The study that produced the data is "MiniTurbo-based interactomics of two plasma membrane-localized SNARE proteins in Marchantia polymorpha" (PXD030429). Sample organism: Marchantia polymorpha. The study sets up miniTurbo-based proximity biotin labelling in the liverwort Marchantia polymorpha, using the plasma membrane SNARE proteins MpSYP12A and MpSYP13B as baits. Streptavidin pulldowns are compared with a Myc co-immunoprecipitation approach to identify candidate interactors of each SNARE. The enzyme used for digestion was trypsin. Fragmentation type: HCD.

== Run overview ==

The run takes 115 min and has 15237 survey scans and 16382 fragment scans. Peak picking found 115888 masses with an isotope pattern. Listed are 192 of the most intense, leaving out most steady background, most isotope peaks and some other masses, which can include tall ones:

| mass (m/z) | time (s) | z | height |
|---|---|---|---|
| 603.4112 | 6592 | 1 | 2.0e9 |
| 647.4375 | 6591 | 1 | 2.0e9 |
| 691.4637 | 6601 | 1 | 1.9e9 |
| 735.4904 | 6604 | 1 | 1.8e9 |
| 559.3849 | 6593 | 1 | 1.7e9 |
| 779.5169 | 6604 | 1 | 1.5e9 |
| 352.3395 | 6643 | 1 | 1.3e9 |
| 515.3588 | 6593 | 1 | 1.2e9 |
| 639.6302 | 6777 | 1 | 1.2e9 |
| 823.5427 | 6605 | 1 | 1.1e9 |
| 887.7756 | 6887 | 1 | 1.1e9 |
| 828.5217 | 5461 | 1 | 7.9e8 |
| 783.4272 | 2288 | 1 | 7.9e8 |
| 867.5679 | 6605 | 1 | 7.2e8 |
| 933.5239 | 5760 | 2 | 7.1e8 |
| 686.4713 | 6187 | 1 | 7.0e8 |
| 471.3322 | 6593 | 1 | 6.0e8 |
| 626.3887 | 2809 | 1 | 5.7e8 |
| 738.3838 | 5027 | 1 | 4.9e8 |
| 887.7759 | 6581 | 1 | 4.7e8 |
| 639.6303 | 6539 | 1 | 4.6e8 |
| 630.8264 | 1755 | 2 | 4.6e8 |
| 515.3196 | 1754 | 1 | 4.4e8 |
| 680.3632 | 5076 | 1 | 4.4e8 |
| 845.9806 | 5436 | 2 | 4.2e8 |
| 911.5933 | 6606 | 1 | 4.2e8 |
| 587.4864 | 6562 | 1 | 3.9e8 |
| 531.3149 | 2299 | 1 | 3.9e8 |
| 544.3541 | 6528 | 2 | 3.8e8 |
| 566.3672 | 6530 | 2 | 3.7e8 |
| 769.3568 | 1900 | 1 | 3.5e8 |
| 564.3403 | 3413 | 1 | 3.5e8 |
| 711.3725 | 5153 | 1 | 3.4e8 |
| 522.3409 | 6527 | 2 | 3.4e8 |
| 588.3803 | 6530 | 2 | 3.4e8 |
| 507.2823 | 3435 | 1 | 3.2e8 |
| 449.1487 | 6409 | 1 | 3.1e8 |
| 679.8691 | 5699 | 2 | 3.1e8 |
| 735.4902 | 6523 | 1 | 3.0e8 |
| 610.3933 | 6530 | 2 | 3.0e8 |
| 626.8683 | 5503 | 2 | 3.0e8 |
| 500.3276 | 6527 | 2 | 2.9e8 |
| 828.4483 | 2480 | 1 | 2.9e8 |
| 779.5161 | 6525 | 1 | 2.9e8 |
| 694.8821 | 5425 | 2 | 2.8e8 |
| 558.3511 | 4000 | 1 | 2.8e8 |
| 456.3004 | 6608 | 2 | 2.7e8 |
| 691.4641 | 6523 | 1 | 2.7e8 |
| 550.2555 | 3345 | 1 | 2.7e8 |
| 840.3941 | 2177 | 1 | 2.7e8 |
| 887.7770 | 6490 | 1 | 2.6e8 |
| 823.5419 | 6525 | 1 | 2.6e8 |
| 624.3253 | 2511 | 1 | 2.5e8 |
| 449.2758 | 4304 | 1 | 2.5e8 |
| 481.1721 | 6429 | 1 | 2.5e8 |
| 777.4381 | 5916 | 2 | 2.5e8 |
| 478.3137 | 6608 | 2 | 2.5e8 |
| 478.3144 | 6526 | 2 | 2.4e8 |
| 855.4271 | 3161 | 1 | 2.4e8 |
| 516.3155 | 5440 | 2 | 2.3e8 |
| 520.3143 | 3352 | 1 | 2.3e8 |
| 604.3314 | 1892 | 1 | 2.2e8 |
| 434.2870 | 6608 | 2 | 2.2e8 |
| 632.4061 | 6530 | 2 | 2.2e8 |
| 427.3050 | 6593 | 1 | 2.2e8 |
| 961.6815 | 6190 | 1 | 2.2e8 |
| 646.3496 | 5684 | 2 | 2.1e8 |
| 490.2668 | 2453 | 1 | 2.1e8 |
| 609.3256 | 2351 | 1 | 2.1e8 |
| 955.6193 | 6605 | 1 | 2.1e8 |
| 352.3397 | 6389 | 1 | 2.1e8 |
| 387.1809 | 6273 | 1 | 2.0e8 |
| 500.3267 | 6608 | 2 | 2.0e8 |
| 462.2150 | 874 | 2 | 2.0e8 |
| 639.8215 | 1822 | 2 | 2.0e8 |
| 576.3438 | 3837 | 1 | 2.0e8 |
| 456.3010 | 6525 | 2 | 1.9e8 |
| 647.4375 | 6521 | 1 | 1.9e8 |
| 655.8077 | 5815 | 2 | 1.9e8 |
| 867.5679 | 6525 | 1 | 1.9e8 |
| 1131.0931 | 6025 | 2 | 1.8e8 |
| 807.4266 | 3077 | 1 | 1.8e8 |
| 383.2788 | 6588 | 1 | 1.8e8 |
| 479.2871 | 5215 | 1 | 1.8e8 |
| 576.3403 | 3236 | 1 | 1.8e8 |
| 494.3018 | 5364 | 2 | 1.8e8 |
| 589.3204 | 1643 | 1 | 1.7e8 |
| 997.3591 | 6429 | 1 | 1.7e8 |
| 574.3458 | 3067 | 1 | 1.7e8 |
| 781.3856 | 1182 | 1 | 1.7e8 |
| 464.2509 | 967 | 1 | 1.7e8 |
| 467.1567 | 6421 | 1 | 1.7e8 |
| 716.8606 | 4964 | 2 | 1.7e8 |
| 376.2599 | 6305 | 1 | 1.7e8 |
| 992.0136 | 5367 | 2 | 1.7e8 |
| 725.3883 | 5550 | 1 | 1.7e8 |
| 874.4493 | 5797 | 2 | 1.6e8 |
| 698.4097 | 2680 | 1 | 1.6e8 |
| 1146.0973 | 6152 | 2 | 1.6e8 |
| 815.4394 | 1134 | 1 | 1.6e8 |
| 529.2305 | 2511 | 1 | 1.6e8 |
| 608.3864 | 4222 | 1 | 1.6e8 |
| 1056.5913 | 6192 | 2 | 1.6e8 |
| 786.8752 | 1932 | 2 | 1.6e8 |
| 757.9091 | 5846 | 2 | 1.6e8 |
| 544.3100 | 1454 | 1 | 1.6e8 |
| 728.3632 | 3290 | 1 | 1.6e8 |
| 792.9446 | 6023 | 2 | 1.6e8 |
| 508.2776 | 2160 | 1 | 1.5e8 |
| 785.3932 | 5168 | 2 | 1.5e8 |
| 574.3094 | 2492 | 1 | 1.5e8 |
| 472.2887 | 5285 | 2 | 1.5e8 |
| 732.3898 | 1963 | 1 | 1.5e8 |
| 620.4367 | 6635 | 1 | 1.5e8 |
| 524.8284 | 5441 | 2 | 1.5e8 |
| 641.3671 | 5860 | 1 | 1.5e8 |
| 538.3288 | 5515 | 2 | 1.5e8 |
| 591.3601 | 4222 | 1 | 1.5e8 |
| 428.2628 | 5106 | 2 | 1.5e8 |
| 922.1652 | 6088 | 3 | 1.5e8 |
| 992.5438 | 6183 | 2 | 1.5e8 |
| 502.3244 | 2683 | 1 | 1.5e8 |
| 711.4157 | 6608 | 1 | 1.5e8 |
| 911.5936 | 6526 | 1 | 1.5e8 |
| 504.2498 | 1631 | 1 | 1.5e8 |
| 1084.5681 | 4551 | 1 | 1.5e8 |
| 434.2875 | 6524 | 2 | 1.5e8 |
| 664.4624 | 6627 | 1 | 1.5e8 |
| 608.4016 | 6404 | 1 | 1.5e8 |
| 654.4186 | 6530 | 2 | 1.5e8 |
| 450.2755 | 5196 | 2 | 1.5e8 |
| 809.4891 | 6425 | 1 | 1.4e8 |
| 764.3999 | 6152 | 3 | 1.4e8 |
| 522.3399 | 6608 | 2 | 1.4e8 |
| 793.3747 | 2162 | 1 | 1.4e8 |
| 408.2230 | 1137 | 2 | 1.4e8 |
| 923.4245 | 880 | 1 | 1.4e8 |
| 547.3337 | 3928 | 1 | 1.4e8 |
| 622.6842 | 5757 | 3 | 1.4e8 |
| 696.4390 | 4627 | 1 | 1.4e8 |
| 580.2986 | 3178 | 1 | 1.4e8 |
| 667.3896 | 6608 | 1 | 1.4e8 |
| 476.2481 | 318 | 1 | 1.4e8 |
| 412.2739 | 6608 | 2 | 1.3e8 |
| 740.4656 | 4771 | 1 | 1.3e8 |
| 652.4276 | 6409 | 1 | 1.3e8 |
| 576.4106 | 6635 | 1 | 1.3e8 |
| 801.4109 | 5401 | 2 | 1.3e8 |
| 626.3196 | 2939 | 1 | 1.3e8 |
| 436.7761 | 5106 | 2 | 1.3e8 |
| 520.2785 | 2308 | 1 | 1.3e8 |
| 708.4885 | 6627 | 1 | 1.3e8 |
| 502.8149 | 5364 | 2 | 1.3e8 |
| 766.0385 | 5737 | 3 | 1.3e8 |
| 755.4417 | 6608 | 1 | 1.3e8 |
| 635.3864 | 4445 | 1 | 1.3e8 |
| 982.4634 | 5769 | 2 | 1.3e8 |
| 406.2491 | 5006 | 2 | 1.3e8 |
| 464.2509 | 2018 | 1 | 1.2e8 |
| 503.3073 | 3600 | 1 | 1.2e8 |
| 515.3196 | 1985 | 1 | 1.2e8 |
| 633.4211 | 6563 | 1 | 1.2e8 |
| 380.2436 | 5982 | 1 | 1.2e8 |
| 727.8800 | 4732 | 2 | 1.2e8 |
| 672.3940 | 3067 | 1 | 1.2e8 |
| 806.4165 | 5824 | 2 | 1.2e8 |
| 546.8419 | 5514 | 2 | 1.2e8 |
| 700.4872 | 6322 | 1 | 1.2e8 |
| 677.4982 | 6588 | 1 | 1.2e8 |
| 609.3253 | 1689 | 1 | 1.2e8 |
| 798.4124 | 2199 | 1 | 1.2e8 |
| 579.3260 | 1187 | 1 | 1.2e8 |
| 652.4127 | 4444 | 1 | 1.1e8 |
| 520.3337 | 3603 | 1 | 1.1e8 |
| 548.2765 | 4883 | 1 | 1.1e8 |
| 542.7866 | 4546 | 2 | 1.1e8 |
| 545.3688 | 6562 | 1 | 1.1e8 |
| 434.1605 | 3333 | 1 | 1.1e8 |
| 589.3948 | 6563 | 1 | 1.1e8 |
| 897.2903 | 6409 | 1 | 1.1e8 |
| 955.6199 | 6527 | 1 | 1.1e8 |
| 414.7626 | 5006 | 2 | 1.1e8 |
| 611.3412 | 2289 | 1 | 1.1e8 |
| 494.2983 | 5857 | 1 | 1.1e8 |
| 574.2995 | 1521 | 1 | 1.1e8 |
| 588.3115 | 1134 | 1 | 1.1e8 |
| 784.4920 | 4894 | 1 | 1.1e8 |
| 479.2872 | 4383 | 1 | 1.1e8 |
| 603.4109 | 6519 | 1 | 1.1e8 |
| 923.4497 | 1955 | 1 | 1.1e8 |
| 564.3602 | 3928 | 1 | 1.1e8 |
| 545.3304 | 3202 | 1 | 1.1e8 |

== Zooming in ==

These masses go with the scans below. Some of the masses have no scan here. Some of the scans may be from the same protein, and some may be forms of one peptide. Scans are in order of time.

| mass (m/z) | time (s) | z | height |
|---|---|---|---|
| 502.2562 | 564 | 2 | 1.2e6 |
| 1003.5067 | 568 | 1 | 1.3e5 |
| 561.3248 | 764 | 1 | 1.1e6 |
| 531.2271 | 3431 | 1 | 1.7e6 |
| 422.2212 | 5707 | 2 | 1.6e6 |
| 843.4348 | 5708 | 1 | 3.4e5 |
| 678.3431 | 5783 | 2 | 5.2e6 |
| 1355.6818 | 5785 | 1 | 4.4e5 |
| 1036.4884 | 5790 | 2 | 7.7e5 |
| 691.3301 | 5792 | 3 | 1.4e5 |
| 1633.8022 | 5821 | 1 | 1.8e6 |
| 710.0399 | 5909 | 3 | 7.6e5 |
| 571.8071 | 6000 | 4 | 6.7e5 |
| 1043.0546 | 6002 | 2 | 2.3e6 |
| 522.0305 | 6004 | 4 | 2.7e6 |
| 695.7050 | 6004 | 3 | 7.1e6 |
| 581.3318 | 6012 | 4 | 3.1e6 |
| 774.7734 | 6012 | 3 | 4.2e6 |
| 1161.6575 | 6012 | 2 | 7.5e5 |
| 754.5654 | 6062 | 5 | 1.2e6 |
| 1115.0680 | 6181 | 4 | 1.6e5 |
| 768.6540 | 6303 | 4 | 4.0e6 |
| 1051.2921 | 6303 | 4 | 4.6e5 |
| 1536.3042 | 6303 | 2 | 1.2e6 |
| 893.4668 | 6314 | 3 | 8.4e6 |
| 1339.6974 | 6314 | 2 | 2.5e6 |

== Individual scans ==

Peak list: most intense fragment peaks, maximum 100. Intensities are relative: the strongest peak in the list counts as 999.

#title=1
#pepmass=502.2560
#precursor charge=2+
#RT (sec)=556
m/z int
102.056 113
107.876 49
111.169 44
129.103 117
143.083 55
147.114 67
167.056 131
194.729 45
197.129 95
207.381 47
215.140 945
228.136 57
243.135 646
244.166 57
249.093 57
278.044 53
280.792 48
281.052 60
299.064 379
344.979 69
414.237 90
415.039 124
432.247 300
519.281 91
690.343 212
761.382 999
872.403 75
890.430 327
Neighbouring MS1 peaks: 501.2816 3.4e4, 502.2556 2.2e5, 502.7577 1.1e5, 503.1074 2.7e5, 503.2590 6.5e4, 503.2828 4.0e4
Best hit: IEAGNSPTSK [0.99]
Source protein: F-ATPase gamma subunit (Mp_5g19870, A0AAF6BK76)
Ion assignments:
Imm-E: 102.06
y(1)-18: 129.10
y(1): 147.11
a(2): 215.14
b(2): 243.14
y(4)-18: 414.24
y(4): 432.25
y(5): 519.28
y(7): 690.34
y(8): 761.38
y(9): 890.43

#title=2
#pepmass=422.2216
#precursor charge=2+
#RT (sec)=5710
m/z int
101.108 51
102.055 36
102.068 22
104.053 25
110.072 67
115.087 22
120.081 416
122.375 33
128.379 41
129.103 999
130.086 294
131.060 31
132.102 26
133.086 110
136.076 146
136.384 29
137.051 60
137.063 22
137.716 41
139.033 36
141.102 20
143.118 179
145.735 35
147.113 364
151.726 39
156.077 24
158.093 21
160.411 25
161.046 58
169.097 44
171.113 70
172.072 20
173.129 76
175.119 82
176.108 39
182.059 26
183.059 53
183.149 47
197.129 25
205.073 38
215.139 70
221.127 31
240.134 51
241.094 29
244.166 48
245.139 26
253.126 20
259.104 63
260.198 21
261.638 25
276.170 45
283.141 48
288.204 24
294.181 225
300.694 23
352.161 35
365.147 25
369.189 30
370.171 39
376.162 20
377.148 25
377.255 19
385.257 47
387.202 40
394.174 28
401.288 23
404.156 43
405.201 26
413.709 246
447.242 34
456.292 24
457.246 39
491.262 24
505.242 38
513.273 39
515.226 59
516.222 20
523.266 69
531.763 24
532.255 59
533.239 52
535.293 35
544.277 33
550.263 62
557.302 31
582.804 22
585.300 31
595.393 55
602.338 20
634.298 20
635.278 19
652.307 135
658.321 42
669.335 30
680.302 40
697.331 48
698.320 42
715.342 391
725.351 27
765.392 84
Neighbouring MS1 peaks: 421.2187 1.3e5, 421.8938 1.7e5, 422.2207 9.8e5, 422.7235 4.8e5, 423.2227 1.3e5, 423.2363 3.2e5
Best hit: KGNSYFK [0.99]
Source protein: F-ATPase gamma subunit (Mp_5g19870, A0AAF6BK76)
Ion assignments:
a(1): 101.11
Imm-F: 120.08
y(1)-18: 129.10
y(1)-17: 130.09
Imm-Y: 136.08
y(1): 147.11
b(2)-17: 169.10
int GN: 172.07
int GNS-18: 241.09
int GNS: 259.10
y(2)-18: 276.17
b(3)-17: 283.14
y(2): 294.18
int NSY: 365.15
b(4)-18: 369.19
b(4)-17: 370.17
b(4): 387.20
prec-17^2: 413.71
y(3): 457.25
b(5)-18: 532.26
b(5)-17: 533.24
y(4): 544.28
b(5): 550.26
y(5): 658.32
a(6): 669.34
b(6)-17: 680.30
b(6): 697.33
y(6)-17: 698.32
y(6): 715.34

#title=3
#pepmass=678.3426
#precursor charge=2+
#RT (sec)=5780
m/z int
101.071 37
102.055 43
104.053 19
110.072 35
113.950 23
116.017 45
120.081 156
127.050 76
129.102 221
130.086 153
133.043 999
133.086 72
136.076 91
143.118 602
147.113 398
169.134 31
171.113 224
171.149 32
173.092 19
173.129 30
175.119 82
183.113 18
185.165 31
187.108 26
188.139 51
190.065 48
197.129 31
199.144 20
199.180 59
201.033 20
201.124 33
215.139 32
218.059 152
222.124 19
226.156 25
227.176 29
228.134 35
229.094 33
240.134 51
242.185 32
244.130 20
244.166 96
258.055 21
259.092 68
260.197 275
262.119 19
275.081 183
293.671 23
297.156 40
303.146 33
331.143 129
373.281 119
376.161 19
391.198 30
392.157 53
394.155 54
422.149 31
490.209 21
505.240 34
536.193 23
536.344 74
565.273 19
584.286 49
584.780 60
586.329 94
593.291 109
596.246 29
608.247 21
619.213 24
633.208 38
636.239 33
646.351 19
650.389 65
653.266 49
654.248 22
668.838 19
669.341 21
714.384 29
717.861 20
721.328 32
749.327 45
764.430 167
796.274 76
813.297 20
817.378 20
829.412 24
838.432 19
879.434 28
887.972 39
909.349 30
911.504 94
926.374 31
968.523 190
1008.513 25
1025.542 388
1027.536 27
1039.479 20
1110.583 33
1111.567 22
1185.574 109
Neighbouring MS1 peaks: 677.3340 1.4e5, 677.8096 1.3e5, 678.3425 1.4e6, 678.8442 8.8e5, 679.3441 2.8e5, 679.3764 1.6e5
Best hit: GLC(cam)GGFNNYIIK [0.99]
Source protein: F-ATPase gamma subunit (Mp_5g19870, A0AAF6BK76)
Ion assignments:
Imm-F: 120.08
y(1)-18: 129.10
y(1)-17: 130.09
Imm-C(cam): 133.04
Imm-Y: 136.08
a(2): 143.12
y(1): 147.11
b(2): 171.11
int C(cam)G-28: 190.07
int II-28: 199.18
int C(cam)G: 218.06
int II: 227.18
int NN: 229.09
y(2)-18: 242.19
y(2): 260.20
int FN: 262.12
int C(cam)GG: 275.08
a(3): 303.15
b(3): 331.14
y(3): 373.28
int FNN: 376.16
int NYI: 391.20
int NNY: 392.16
int C(cam)GGF: 422.15
int NNYI: 505.24
y(4): 536.34
y(10)-17^2: 584.78
y(10)^2: 593.29
y(5): 650.39
prec-18^2: 669.34
y(6): 764.43
y(7): 911.50
y(8): 968.52
y(9)-17: 1008.51
y(9): 1025.54
y(10): 1185.57

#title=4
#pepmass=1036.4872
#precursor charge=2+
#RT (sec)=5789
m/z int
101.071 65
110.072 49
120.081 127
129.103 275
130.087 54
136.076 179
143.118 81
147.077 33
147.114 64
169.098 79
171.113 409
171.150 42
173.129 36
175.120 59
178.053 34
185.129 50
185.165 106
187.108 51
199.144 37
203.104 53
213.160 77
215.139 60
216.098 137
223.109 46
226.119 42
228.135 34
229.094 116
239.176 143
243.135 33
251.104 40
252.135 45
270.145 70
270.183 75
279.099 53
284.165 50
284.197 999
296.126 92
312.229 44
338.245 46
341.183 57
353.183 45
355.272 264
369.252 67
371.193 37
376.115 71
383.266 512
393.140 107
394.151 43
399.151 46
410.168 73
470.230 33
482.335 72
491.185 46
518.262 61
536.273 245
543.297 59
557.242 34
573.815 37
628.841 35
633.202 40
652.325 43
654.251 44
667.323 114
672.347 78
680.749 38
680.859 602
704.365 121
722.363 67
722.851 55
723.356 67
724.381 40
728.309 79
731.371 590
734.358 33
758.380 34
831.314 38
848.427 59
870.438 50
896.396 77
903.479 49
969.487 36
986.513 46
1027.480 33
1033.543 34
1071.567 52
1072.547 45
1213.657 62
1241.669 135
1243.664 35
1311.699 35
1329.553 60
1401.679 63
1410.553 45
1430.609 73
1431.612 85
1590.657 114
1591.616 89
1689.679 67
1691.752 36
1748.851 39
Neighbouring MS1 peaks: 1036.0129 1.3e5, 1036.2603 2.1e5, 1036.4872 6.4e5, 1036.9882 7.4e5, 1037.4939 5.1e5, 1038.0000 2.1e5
Best hit: VALVVC(cam)TGDRGLC(cam)GGFNNY [0.99]
Source protein: F-ATPase gamma subunit (Mp_5g19870, A0AAF6BK76)
Ion assignments:
Imm-F: 120.08
Imm-Y: 136.08
a(2): 143.12
b(2): 171.11
y(2)-17: 279.10
b(3): 284.20
y(2): 296.13
int LVV: 312.23
a(4): 355.27
b(4): 383.27
y(3)-17: 393.14
y(3): 410.17
b(5): 482.34
y(4): 557.24
y(6)-17: 654.25
b(15)^2: 758.38
y(7): 831.31
prec-18^2: 1027.48
b(10): 1071.57
b(12): 1241.67
y(12): 1329.55
b(13): 1401.68
y(13): 1430.61
y(13) M+1: 1431.61
y(14): 1590.66
y(15): 1689.68

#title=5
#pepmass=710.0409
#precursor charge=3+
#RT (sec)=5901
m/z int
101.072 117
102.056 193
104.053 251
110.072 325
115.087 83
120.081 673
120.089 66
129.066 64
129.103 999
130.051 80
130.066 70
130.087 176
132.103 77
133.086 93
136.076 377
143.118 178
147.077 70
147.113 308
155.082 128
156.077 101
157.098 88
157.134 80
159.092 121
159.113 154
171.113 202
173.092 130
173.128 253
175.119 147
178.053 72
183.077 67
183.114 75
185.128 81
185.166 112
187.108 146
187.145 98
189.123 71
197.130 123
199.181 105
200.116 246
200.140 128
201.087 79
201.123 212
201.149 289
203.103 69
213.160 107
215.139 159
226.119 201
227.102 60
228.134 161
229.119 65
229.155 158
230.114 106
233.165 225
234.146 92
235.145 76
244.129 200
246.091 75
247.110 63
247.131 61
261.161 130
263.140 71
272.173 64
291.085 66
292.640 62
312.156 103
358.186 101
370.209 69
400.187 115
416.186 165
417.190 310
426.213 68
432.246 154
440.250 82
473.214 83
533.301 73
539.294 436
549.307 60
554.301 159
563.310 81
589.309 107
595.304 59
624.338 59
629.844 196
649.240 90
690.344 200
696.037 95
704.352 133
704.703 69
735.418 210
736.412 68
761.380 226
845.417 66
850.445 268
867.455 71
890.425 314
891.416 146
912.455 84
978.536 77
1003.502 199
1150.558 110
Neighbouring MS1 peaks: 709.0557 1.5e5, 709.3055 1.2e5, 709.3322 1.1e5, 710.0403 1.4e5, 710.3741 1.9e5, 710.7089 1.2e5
Against scan 1, this peptide measures about 1124.60 Da heavier. Recurring here: scan 1's y(1), y(4), y(7), y(8) and y(9).
Best hit: (carb)-RPEIPVDKFIEAGNSPTSK [0.85]
Source protein: F-ATPase gamma subunit (Mp_5g19870, A0AAF6BK76)
Ion assignments:
Imm-E: 102.06
Imm-F: 120.08
y(1)-18: 129.10
y(1)-17: 130.09
y(1): 147.11
y(3)-18^2: 159.09
b(1): 200.12
y(2): 234.15
int PVD: 312.16
int NSPT: 400.19
b(3): 426.21
y(4): 432.25
int PVDK: 440.25
b(4): 539.29
b(9)-18^2: 554.30
b(9)^2: 563.31
y(7): 690.34
b(6): 735.42
y(8): 761.38
b(7): 850.45
y(9): 890.43
b(8): 978.54
y(10): 1003.50

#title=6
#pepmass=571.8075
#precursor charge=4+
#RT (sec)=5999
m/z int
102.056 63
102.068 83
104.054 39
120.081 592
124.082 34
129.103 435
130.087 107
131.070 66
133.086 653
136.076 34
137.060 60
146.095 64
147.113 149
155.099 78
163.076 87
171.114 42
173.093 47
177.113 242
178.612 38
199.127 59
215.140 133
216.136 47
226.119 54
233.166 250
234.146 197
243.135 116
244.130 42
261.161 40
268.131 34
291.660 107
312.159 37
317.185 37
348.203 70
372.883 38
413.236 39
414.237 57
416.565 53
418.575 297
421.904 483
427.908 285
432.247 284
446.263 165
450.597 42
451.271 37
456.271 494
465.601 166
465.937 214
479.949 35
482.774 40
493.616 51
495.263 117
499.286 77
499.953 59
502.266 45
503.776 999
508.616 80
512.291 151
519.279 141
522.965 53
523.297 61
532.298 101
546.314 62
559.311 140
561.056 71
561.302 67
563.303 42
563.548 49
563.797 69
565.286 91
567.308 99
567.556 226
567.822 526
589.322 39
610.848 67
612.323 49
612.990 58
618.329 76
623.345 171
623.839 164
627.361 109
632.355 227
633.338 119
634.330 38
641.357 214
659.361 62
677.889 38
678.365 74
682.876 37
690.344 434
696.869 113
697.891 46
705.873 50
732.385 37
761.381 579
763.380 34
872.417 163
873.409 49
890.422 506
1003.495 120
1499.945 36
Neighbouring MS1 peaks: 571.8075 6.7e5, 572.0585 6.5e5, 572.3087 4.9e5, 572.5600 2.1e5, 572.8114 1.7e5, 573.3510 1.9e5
Against scan 5, the neutral mass is about 156.10 Da heavier. Shared peaks include that scan's y(1), y(2), y(4), y(7), y(8), y(9) and y(10). Moved by the same mass, divided by the ion's charge: that scan's b(9)^2 to 641.36 (b(10)^2 here).
Best hit: (carb)-RRPEIPVDKFIEAGNSPTSK [0.75]
Source protein: F-ATPase gamma subunit (Mp_5g19870, A0AAF6BK76), if the peptide is right
Ion assignments:
Imm-E: 102.06
Imm-F: 120.08
y(1)-18: 129.10
y(1)-17: 130.09
y(1): 147.11
b(2)^2: 178.61
int EI-28: 215.14
y(2)-18: 216.14
int FI-28: 233.17
y(2): 234.15
int EI: 243.14
int DK: 244.13
int FI: 261.16
b(4)^2: 291.66
int PVD: 312.16
y(3)-18: 317.19
b(5)^2: 348.20
y(4)-18: 414.24
b(10)^3: 427.91
y(4): 432.25
b(7)^2: 446.26
b(11)^3: 465.60
b(11)^3 M+1: 465.94
b(8)-17^2: 495.26
b(8)^2: 503.78
b(12)^3: 508.62
y(5): 519.28
b(13)^3: 532.30
b(9)-17^2: 559.31
b(4)-17: 565.29
prec-18^4: 567.31
prec-17^4: 567.56
b(9)^2: 567.82
b(15)^3: 589.32
b(16)^3: 618.33
b(10)-18^2: 632.36
b(10)^2: 641.36
b(5)-17: 678.37
y(7): 690.34
b(11)^2: 697.89
y(8): 761.38
y(9)-18: 872.42
y(9): 890.42
y(10): 1003.50

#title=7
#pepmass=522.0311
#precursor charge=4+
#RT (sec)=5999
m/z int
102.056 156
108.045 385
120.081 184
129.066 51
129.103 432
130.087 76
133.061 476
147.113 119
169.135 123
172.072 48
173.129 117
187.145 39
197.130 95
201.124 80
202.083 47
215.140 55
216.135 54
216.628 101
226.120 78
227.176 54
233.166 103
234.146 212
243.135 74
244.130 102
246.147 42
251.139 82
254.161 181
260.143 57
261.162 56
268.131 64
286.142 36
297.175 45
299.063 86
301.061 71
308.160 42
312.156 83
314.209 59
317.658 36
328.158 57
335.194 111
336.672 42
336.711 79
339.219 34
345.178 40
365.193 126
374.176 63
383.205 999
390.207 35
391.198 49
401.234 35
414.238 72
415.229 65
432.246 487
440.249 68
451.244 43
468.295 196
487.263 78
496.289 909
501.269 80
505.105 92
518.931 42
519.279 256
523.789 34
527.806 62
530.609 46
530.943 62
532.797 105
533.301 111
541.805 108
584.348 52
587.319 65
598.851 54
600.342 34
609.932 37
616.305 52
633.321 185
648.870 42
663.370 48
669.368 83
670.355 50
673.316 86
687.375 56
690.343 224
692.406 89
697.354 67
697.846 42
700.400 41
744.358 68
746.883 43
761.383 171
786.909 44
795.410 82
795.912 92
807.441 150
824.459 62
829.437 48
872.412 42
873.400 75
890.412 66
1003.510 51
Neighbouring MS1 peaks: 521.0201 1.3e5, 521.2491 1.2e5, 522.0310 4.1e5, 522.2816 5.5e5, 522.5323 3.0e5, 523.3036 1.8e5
Compared with scan 5, this peptide measures about 43.01 Da lighter. Recurring here: scan 5's y(1), y(2), y(4), y(7), y(8), y(9) and y(10). Shifted by that mass, divided by the ion's charge: scan 5's b(3) to 383.21, b(4) to 496.29, b(6) to 692.41, b(7) to 807.44, b(9)^2 to 541.81.
Best hit: RPEIPVDKFIEAGNSPTSK [0.99]
Source protein: F-ATPase gamma subunit (Mp_5g19870, A0AAF6BK76)
Ion assignments:
Imm-E: 102.06
Imm-F: 120.08
int AG: 129.07
y(1)-18: 129.10
y(1)-17: 130.09
y(1): 147.11
int PV-28: 169.14
int GN: 172.07
int PV: 197.13
int NS: 202.08
int EI-28: 215.14
y(2)-18: 216.14
y(4)^2: 216.63
int FI-28: 233.17
y(2): 234.15
int EI: 243.14
int DK: 244.13
y(5)-18^2: 251.14
b(2): 254.16
y(5)^2: 260.14
int FI: 261.16
int SPT-18: 268.13
int SPT: 286.14
b(5)^2: 297.18
y(6)-18^2: 308.16
int PVD: 312.16
y(3): 335.19
y(7)-18^2: 336.67
b(3)-18: 365.19
b(3): 383.21
int FIE: 390.21
int DKF: 391.20
y(4)-18: 414.24
y(4): 432.25
int PVDK: 440.25
a(4): 468.30
b(4): 496.29
y(5)-18: 501.27
y(5): 519.28
y(15)^3: 530.61
y(15)^3 M+1: 530.94
b(9)-18^2: 532.80
b(9)-18^2 M+1: 533.30
b(9)^2: 541.81
int PVDKF: 587.32
y(6): 633.32
y(7)-17: 673.32
y(7): 690.34
b(6): 692.41
y(13)^2: 697.35
int PVDKFI: 700.40
y(8)-17: 744.36
y(14)^2: 746.88
y(8): 761.38
y(15)-17^2: 786.91
y(15)^2: 795.41
y(15)^2 M+1: 795.91
b(7): 807.44
y(9)-18: 872.41
y(9)-17: 873.40
y(9): 890.41
y(10): 1003.51

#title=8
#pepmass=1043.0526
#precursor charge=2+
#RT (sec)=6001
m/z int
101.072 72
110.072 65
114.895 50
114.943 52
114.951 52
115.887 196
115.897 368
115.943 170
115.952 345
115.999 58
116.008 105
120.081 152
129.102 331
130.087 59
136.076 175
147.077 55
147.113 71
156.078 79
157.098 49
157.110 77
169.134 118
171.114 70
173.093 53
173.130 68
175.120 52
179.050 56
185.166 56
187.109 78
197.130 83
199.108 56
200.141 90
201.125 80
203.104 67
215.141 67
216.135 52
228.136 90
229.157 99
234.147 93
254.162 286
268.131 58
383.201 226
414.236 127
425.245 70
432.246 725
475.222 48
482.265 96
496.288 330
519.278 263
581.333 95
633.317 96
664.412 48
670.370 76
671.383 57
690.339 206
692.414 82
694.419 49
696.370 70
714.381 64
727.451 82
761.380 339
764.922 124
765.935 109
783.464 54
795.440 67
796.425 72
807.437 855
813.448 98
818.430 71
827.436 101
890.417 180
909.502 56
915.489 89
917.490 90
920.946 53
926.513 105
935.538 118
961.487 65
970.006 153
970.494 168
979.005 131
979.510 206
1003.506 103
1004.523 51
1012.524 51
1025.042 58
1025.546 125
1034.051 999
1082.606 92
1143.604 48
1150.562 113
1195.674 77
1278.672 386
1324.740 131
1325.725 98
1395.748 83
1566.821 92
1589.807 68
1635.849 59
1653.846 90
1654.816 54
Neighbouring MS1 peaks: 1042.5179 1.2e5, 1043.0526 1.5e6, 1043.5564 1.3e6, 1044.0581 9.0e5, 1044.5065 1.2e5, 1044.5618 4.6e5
The same neutral mass as scan 7, in a different charge state and at about the same time. Shared peaks include that scan's y(2), y(4), y(5), y(6), y(7), y(8), y(9) and y(10).
Best hit: RPEIPVDKFIEAGNSPTSK [0.99]
Source protein: F-ATPase gamma subunit (Mp_5g19870, A0AAF6BK76)
Ion assignments:
Imm-F: 120.08
y(1)-18: 129.10
y(1)-17: 130.09
y(1): 147.11
int PV-28: 169.13
int PT-28: 171.11
int PV: 197.13
int PT: 199.11
y(2)-18: 216.14
y(2): 234.15
b(2): 254.16
b(3): 383.20
y(4)-18: 414.24
y(4): 432.25
b(4): 496.29
y(5): 519.28
y(6): 633.32
a(6): 664.41
y(7): 690.34
b(6): 692.41
y(8): 761.38
b(7): 807.44
b(15)-18^2: 818.43
b(15)^2: 827.44
y(9): 890.42
b(17)-18^2: 917.49
b(8): 935.54
b(18)-17^2: 961.49
b(18)^2: 970.01
y(10): 1003.51
prec-18^2: 1034.05
b(9): 1082.61
y(11): 1150.56
b(10): 1195.67
y(12): 1278.67
b(11): 1324.74
b(12): 1395.75
b(14): 1566.82
y(15): 1589.81
b(15)-18: 1635.85
b(15): 1653.85

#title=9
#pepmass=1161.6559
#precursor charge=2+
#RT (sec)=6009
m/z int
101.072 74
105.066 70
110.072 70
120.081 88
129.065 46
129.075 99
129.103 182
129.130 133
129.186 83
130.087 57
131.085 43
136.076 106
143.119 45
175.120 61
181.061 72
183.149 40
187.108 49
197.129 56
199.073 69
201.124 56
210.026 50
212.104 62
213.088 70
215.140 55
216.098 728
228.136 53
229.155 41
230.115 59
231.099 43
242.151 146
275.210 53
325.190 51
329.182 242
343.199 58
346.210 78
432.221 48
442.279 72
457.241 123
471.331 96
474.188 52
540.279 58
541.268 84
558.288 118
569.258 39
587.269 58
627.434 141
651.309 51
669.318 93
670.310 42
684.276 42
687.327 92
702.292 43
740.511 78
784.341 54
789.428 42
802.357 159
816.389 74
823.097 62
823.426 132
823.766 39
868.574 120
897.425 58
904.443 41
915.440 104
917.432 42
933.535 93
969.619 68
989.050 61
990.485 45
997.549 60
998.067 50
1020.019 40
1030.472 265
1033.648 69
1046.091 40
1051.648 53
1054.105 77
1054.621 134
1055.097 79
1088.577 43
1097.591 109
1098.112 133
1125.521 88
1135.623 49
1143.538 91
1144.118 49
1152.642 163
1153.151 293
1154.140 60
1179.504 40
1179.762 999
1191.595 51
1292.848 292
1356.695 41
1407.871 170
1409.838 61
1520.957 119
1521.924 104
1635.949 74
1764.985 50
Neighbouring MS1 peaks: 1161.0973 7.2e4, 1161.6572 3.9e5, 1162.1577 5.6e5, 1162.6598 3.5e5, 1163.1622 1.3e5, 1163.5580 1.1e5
Best hit: SQLQTEDIDIPLTQIRPVKK [0.99]
Source protein: F-ATPase gamma subunit (Mp_5g19870, A0AAF6BK76)
Ion assignments:
Imm-Q: 101.07
y(1)-18: 129.10
y(1)-17: 130.09
int PV: 197.13
b(2)-17: 199.07
int QT-18: 212.10
int TE-18: 213.09
int LT: 215.14
b(2): 216.10
int QT: 230.12
int TE: 231.10
int QL: 242.15
y(2): 275.21
int LQT-18: 325.19
b(3): 329.18
int LQT: 343.20
b(4): 457.24
y(4): 471.33
b(5)-18: 540.28
b(5)-17: 541.27
b(5): 558.29
y(5): 627.43
b(6)-18: 669.32
b(6)-17: 670.31
b(6): 687.33
y(6): 740.51
b(7)-18: 784.34
b(7): 802.36
y(7): 868.57
b(8)-18: 897.43
b(8): 915.44
y(16)^2: 933.54
y(8): 969.62
y(17)-17^2: 989.05
y(17)^2: 997.55
b(9): 1030.47
y(18)^2: 1054.11
b(10)-18: 1125.52
b(10): 1143.54
prec-18^2: 1152.64
prec-17^2: 1153.15
y(10): 1179.76
y(11): 1292.85
y(12): 1407.87
y(13): 1520.96
y(14): 1635.95

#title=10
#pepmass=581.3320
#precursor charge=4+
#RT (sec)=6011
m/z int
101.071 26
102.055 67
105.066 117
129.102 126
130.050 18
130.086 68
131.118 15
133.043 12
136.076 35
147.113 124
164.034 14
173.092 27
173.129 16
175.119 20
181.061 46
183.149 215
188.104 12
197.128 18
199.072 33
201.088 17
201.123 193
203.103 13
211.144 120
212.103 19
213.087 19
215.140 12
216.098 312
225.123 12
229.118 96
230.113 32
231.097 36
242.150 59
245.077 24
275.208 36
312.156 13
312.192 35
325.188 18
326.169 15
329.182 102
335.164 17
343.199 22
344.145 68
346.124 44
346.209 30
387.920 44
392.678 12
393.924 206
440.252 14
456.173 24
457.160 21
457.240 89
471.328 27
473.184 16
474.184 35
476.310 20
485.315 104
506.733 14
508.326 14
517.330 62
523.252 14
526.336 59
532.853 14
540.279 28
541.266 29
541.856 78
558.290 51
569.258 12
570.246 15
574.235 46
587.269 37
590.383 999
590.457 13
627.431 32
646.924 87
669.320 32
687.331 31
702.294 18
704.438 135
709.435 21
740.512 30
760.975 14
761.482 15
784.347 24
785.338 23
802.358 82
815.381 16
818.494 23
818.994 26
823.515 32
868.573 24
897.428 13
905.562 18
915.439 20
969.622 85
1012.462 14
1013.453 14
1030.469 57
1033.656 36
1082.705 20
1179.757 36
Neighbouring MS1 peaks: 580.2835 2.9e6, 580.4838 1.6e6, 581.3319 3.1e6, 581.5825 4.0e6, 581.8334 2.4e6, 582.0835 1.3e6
Same neutral mass as scan 9, at another charge and at about the same time. Recurring here: that scan's b(9), y(2), y(4), y(5), y(6), y(7), y(8) and y(10).
Best hit: SQLQTEDIDIPLTQIRPVKK [0.99]
Source protein: F-ATPase gamma subunit (Mp_5g19870, A0AAF6BK76)
Ion assignments:
Imm-Q: 101.07
Imm-E: 102.06
y(1)-18: 129.10
y(1)-17: 130.09
y(1): 147.11
int IP-28: 183.15
a(2): 188.10
int PV: 197.13
b(2)-17: 199.07
int DI-28: 201.12
int TE-28: 203.10
int IP: 211.14
int QT-18: 212.10
int TE-18: 213.09
int LT: 215.14
b(2): 216.10
int DI: 229.12
int QT: 230.11
int TE: 231.10
int QL: 242.15
int ED: 245.08
y(2): 275.21
b(3)-17: 312.16
int PLT: 312.19
int LQT-18: 325.19
int DIP: 326.17
b(3): 329.18
int LQT: 343.20
int DID: 344.15
int TED: 346.12
y(10)^3: 393.92
int PLTQ: 440.25
b(4): 457.24
y(4): 471.33
int QTED: 474.18
y(8)-18^2: 476.31
y(8)^2: 485.32
y(9)-18^2: 532.85
b(5)-18: 540.28
b(5)-17: 541.27
y(9)^2: 541.86
b(5): 558.29
y(10)^2: 590.38
y(5): 627.43
y(11)^2: 646.92
b(6)-18: 669.32
b(6): 687.33
y(12)^2: 704.44
int PLTQIR: 709.44
y(6): 740.51
y(13)^2: 760.98
y(13)^2 M+1: 761.48
b(7)-18: 784.35
b(7)-17: 785.34
b(7): 802.36
y(14)^2: 818.49
y(14)^2 M+1: 818.99
y(7): 868.57
b(8)-18: 897.43
b(8): 915.44
y(8): 969.62
b(9)-18: 1012.46
b(9): 1030.47
y(9): 1082.71
y(10): 1179.76

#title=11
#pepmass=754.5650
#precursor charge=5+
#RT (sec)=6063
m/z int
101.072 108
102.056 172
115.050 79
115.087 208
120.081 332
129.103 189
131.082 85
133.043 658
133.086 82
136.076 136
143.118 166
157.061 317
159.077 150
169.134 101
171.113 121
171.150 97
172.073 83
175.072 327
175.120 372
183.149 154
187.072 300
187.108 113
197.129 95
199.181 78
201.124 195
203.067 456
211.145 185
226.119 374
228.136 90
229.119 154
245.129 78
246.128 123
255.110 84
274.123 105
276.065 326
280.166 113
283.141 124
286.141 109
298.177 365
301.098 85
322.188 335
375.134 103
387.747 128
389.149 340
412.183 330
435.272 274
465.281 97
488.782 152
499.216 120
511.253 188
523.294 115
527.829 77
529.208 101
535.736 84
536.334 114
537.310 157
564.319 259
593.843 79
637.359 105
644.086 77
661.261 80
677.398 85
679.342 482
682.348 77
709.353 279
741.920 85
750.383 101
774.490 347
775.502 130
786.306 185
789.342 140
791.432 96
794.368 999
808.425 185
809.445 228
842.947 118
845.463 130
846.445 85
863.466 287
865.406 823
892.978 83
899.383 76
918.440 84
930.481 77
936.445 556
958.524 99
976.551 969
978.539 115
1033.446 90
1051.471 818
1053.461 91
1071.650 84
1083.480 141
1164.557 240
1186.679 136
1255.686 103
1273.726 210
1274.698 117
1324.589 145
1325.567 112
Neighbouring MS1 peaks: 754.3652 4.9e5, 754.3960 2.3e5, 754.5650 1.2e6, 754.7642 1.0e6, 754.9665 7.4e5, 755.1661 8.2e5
Best hit: SDPVIHTLLPLSPQGEVC(cam)DINGTC(cam)LDAADDELFR isolated at M+1 [0.90] or SDPVIHTLLPLSPQGEVC(cam)DIN(deam)GTC(cam)LDAADDELFR [0.05]
The 1 Da shift has two readings: isotope or deamidation.
Source protein: F-ATPase gamma subunit (Mp_5g19870, A0AAF6BK76)
Ion assignments for the leading candidate:
Imm-Q: 101.07
Imm-E: 102.06
Imm-F: 120.08
int GT-28: 131.08
Imm-C(cam): 133.04
int GT: 159.08
int PV-28: 169.13
int NG: 172.07
a(2): 175.07
y(1): 175.12
int LP-28: 183.15
int GE: 187.07
int PV: 197.13
int LS: 201.12
b(2): 203.07
int LP: 211.15
int PQ: 226.12
int IN: 228.14
int EV: 229.12
int C(cam)L-28: 246.13
int C(cam)L: 274.12
int C(cam)D: 276.07
int PLS-18: 280.17
int PQG: 283.14
int GEV: 286.14
int PLS: 298.18
y(2): 322.19
int VC(cam)D: 375.13
int EVC(cam): 389.15
int PQGE: 412.18
y(3): 435.27
int IHTL: 465.28
b(9)^2: 488.78
int PQGEV: 511.25
b(10)^2: 537.31
y(4): 564.32
b(11)^2: 593.84
b(12)^2: 637.36
y(5): 679.34
b(7): 750.38
y(6): 794.37
b(16)^2: 842.95
b(8)-18: 845.46
b(8): 863.47
y(7): 865.41
y(8)-18: 918.44
y(8): 936.45
b(9): 976.55
y(9): 1051.47
y(10): 1164.56
b(11): 1186.68
b(12): 1273.73
y(11): 1324.59

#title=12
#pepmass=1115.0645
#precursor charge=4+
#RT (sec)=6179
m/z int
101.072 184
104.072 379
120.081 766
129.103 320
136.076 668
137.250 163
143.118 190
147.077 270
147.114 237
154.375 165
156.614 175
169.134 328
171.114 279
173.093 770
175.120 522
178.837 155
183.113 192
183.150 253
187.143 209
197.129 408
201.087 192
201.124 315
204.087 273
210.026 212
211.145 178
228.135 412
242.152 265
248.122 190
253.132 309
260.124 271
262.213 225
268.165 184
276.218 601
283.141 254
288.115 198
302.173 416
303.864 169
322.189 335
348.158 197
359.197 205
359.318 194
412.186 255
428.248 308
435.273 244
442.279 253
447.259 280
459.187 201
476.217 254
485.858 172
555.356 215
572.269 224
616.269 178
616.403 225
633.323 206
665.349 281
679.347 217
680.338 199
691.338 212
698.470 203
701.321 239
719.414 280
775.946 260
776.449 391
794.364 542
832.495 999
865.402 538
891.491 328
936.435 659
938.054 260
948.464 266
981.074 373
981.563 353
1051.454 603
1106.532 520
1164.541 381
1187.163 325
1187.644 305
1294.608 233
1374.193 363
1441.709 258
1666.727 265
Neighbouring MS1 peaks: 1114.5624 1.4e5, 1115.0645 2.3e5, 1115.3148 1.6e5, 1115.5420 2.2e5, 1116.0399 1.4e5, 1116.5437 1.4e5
Best hit: FVSLIKSDPVIHTLLPLSPQGEVC(cam)DINGTC(cam)LDAADDELFR isolated at M+2 [0.80] or FVSLIKSDPVIHTLLPLSPQGEVC(cam)DIN(deam)GTC(cam)LDAADDELFR isolated at M+1 [0.05]
The 1 Da shift has two readings: isotope or deamidation.
Source protein: F-ATPase gamma subunit (Mp_5g19870, A0AAF6BK76)
Ion assignments for the leading candidate:
Imm-Q: 101.07
Imm-F: 120.08
y(1): 175.12
int PQG: 283.14
y(2): 322.19
y(3): 435.27
b(4): 447.26
y(5): 679.35
b(13)^2: 719.41
b(14)^2: 775.95
b(14)^2 M+1: 776.45
y(6): 794.36
b(15)^2: 832.50
y(7): 865.40
y(8): 936.44
b(18)^2: 981.07
y(9): 1051.45
y(10): 1164.54

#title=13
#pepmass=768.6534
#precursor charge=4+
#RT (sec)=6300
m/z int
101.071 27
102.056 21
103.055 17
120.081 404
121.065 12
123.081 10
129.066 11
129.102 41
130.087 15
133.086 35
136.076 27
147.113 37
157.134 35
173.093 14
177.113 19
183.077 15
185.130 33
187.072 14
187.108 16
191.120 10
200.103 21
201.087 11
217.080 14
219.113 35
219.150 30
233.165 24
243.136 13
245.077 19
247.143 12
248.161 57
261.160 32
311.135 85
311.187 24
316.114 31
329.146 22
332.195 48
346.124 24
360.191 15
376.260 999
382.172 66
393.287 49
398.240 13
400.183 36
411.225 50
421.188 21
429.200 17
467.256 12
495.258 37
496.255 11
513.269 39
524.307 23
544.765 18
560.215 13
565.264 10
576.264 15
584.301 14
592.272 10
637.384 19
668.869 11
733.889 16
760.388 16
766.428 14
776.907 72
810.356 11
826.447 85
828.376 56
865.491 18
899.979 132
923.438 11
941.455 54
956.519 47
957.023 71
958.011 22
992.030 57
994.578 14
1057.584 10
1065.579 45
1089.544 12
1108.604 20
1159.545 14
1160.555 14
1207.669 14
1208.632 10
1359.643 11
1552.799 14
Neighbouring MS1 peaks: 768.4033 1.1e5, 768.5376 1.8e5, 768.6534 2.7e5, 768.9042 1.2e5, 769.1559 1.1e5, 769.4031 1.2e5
Best hit: EAQAIADELFALFVSEEVDKVELLYTK isolated at M+1 [0.99]
Source protein: F-ATPase gamma subunit (Mp_5g19870, A0AAF6BK76)
Ion assignments:
Imm-Q: 101.07
a(1): 102.06
Imm-F: 120.08
y(1)-18: 129.10
y(1)-17: 130.09
Imm-Y: 136.08
y(1): 147.11
int AI-28: 157.13
a(2): 173.09
b(2)-18: 183.08
int AI: 185.13
int AD: 187.07
int VS: 187.11
int AQ: 200.10
b(2): 201.09
int SE: 217.08
int FA: 219.11
int FV-28: 219.15
int LF-28: 233.17
int EL: 243.14
int DE: 245.08
int FV: 247.14
y(2): 248.16
int LF: 261.16
b(3)-18: 311.14
int ADE: 316.11
b(3): 329.15
int LFA: 332.20
int SEE: 346.12
b(4)-18: 382.17
b(4): 400.18
y(3): 411.23
int IADE: 429.20
b(5)-18: 495.26
b(5): 513.27
y(4): 524.31
b(6): 584.30
y(5): 637.38
y(11)^2: 668.87
y(6): 766.43
y(13)^2: 776.91
b(8)-18: 810.36
y(14)^2: 826.45
b(8): 828.38
y(7): 865.49
y(15)^2: 899.98
b(9)-18: 923.44
b(9): 941.46
y(16)^2: 956.52
y(16)^2 M+1: 957.02
y(17)^2: 992.03
y(18)^2: 1065.58
y(9): 1108.60
b(11): 1159.55
b(11) M+1: 1160.56
y(10): 1207.67
y(13): 1552.80

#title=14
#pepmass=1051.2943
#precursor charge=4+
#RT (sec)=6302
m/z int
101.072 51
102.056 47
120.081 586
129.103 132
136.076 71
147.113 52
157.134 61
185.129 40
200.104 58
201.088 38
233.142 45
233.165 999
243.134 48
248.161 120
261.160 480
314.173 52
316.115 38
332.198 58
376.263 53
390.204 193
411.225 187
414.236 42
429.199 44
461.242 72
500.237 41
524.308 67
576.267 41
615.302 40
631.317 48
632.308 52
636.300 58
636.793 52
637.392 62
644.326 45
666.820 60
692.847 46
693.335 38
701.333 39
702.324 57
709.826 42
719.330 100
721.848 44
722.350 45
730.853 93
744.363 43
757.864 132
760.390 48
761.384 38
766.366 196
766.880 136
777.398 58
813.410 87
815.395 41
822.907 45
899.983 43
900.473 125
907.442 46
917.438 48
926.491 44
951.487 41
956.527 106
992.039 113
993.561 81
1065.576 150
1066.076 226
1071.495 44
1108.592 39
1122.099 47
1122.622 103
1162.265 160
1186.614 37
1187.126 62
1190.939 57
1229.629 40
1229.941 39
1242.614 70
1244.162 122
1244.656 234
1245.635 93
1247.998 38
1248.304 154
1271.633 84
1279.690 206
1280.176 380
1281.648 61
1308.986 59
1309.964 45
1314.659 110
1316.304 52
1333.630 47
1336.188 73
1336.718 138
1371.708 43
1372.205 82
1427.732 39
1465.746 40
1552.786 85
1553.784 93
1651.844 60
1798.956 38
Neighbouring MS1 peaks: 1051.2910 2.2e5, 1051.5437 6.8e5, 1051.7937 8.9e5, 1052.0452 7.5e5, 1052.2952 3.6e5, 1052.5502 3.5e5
Best hit: FIEAGNSPTSKEAQAIADELFALFVSEEVDKVELLYTK [0.99]
Source protein: F-ATPase gamma subunit (Mp_5g19870, A0AAF6BK76)
Ion assignments:
Imm-Q: 101.07
Imm-E: 102.06
Imm-F: 120.08
y(1)-18: 129.10
Imm-Y: 136.08
y(1): 147.11
int AI-28: 157.13
int AI: 185.13
int AQ: 200.10
int EA: 201.09
a(2): 233.17
int IE: 243.13
y(2): 248.16
b(2): 261.16
int IEA: 314.17
int ADE: 316.12
int LFA: 332.20
b(3): 390.20
y(3): 411.23
int PTSK: 414.24
int IADE: 429.20
b(4): 461.24
y(4): 524.31
b(12)^2: 631.32
b(6): 632.31
y(5): 637.39
b(13)^2: 666.82
b(7)-18: 701.33
b(7): 719.33
b(14)-18^2: 721.85
b(14)-17^2: 722.35
b(14)^2: 730.85
b(15)-17^2: 757.86
b(15)^2: 766.37
b(16)^2: 822.91
y(15)^2: 899.98
b(18)-17^2: 907.44
b(9): 917.44
y(16)^2: 956.53
y(17)^2: 992.04
y(18)^2: 1065.58
y(18)^2 M+1: 1066.08
y(19)^2: 1122.10
y(20)^2: 1186.61
y(20)^2 M+1: 1187.13
y(32)^3: 1190.94
y(21)^2: 1244.16
y(21)^2 M+1: 1244.66
y(34)^3: 1248.00
y(35)^3: 1271.63
y(22)^2: 1279.69
y(36)^3: 1314.66
y(23)^2: 1336.19
y(11): 1336.72
y(24)^2: 1371.71
y(24)^2 M+1: 1372.21
y(13): 1552.79
y(13) M+1: 1553.78
y(15): 1798.96

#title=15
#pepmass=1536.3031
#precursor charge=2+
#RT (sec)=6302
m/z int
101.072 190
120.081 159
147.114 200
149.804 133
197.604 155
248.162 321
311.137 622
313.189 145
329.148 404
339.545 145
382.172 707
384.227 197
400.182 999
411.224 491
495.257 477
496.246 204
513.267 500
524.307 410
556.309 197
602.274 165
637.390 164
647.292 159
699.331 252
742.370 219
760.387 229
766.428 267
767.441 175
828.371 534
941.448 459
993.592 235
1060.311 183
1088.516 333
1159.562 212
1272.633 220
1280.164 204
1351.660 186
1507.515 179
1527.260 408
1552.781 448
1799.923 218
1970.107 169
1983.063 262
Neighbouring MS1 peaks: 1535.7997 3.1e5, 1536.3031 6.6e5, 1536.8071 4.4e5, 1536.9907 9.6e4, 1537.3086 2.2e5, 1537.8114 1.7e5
Best hit: EAQAIADELFALFVSEEVDKVELLYTK isolated at M+1 [0.99]
Source protein: F-ATPase gamma subunit (Mp_5g19870, A0AAF6BK76)
Ion assignments:
Imm-Q: 101.07
Imm-F: 120.08
y(1): 147.11
y(2): 248.16
b(3)-18: 311.14
int QAI: 313.19
b(3): 329.15
b(4)-18: 382.17
b(4): 400.18
y(3): 411.22
b(5)-18: 495.26
b(5)-17: 496.25
b(5): 513.27
y(4): 524.31
y(5): 637.39
b(7): 699.33
y(6): 766.43
b(8): 828.37
b(9): 941.45
y(8): 993.59
b(10): 1088.52
b(11): 1159.56
b(12): 1272.63
prec-17^2: 1527.26
y(13): 1552.78
y(17): 1983.06

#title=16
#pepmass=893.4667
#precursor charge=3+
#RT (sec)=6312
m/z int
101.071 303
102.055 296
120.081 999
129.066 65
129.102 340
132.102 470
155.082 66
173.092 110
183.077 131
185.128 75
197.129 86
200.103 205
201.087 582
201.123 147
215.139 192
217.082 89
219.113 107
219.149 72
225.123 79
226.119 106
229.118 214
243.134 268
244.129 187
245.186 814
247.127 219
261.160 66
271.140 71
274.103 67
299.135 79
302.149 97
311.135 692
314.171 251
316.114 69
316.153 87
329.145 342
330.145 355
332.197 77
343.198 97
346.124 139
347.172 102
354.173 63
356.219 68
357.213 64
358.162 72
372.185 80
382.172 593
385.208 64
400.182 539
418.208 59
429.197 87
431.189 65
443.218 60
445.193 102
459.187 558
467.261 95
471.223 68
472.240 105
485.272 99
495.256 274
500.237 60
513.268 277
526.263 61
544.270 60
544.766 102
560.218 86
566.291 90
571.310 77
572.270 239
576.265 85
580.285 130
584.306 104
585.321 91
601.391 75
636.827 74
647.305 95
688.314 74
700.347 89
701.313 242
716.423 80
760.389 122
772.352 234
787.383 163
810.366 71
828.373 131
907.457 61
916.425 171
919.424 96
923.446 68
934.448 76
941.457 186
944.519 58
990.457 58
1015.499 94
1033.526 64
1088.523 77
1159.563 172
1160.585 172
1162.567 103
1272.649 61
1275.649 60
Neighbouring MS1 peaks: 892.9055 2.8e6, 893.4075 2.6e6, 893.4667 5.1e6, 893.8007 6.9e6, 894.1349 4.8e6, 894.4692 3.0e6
Best hit: EAQAIADELFALFVSEEVDKVELL [0.99]
Source protein: F-ATPase gamma subunit (Mp_5g19870, A0AAF6BK76)
Ion assignments:
Imm-Q: 101.07
a(1): 102.06
Imm-F: 120.08
y(1): 132.10
a(2): 173.09
b(2)-18: 183.08
int AI: 185.13
int AQ: 200.10
b(2): 201.09
int EV-28: 201.12
int EL-28: 215.14
int SE: 217.08
int FA: 219.11
int EL-18: 225.12
int EV: 229.12
int EL: 243.13
int DK: 244.13
y(2): 245.19
int LF: 261.16
int AQA: 271.14
b(3)-18: 311.14
int ADE: 316.11
b(3): 329.15
int LFA: 332.20
int VDK: 343.20
int SEE: 346.12
y(3)-18: 356.22
int KVE: 357.21
int DEL: 358.16
a(4): 372.19
b(4)-18: 382.17
b(4): 400.18
int IADE: 429.20
int VSEE: 445.19
int EVDK: 472.24
a(5): 485.27
b(5)-18: 495.26
b(5): 513.27
b(6)-18: 566.29
b(6): 584.31
y(5): 601.39
y(6): 716.42
b(8)-18: 810.37
b(8): 828.37
b(9)-18: 923.45
b(9): 941.46
b(10): 1088.52
b(11): 1159.56
b(12): 1272.65

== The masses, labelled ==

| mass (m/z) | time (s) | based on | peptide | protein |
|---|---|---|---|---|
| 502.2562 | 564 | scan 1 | IEAGNSPTSK | F-ATPase gamma subunit (A0AAF6BK76) |
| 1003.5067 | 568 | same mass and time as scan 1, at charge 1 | IEAGNSPTSK | F-ATPase gamma subunit (A0AAF6BK76) |
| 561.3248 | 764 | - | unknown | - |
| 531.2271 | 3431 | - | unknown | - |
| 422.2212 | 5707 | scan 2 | KGNSYFK | F-ATPase gamma subunit (A0AAF6BK76) |
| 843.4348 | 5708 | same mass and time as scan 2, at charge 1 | KGNSYFK | F-ATPase gamma subunit (A0AAF6BK76) |
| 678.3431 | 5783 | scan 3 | GLC(cam)GGFNNYIIK | F-ATPase gamma subunit (A0AAF6BK76) |
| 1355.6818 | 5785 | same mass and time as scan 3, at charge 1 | GLC(cam)GGFNNYIIK | F-ATPase gamma subunit (A0AAF6BK76) |
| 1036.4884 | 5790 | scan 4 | VALVVC(cam)TGDRGLC(cam)GGFNNY | F-ATPase gamma subunit (A0AAF6BK76) |
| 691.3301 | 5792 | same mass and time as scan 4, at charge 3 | VALVVC(cam)TGDRGLC(cam)GGFNNY | F-ATPase gamma subunit (A0AAF6BK76) |
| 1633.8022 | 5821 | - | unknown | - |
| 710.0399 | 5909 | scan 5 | (carb)-RPEIPVDKFIEAGNSPTSK | F-ATPase gamma subunit (A0AAF6BK76) |
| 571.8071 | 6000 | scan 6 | (carb)-RRPEIPVDKFIEAGNSPTSK (uncertain) | F-ATPase gamma subunit (A0AAF6BK76), if the peptide is right |
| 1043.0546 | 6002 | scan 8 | RPEIPVDKFIEAGNSPTSK | F-ATPase gamma subunit (A0AAF6BK76) |
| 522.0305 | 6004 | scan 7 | RPEIPVDKFIEAGNSPTSK | F-ATPase gamma subunit (A0AAF6BK76) |
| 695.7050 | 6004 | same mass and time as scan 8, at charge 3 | RPEIPVDKFIEAGNSPTSK | F-ATPase gamma subunit (A0AAF6BK76) |
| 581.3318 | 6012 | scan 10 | SQLQTEDIDIPLTQIRPVKK | F-ATPase gamma subunit (A0AAF6BK76) |
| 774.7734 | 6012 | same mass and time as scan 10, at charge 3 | SQLQTEDIDIPLTQIRPVKK | F-ATPase gamma subunit (A0AAF6BK76) |
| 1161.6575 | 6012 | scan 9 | SQLQTEDIDIPLTQIRPVKK | F-ATPase gamma subunit (A0AAF6BK76) |
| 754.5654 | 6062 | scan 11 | SDPVIHTLLPLSPQGEVC(cam)DINGTC(cam)LDAADDELFR isolated at M+1 | F-ATPase gamma subunit (A0AAF6BK76) |
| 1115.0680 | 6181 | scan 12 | FVSLIKSDPVIHTLLPLSPQGEVC(cam)DINGTC(cam)LDAADDELFR isolated at M+2 (uncertain) | F-ATPase gamma subunit (A0AAF6BK76) |
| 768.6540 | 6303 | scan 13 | EAQAIADELFALFVSEEVDKVELLYTK isolated at M+1 | F-ATPase gamma subunit (A0AAF6BK76) |
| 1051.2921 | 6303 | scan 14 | FIEAGNSPTSKEAQAIADELFALFVSEEVDKVELLYTK | F-ATPase gamma subunit (A0AAF6BK76) |
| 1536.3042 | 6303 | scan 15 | EAQAIADELFALFVSEEVDKVELLYTK isolated at M+1 | F-ATPase gamma subunit (A0AAF6BK76) |
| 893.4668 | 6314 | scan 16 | EAQAIADELFALFVSEEVDKVELL | F-ATPase gamma subunit (A0AAF6BK76) |
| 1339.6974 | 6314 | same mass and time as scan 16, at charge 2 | EAQAIADELFALFVSEEVDKVELL | F-ATPase gamma subunit (A0AAF6BK76) |

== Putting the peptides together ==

- Scans 1, 2, 3, 4, 5, 7, 8, 9, 10, 11, 12, 13, 14, 15 and 16: 11 peptides of F-ATPase gamma subunit (Mp_5g19870, A0AAF6BK76). These scans cover residues 118-159, 183-189 and 191-276 of its 384 residues. Scan 6 may belong here too.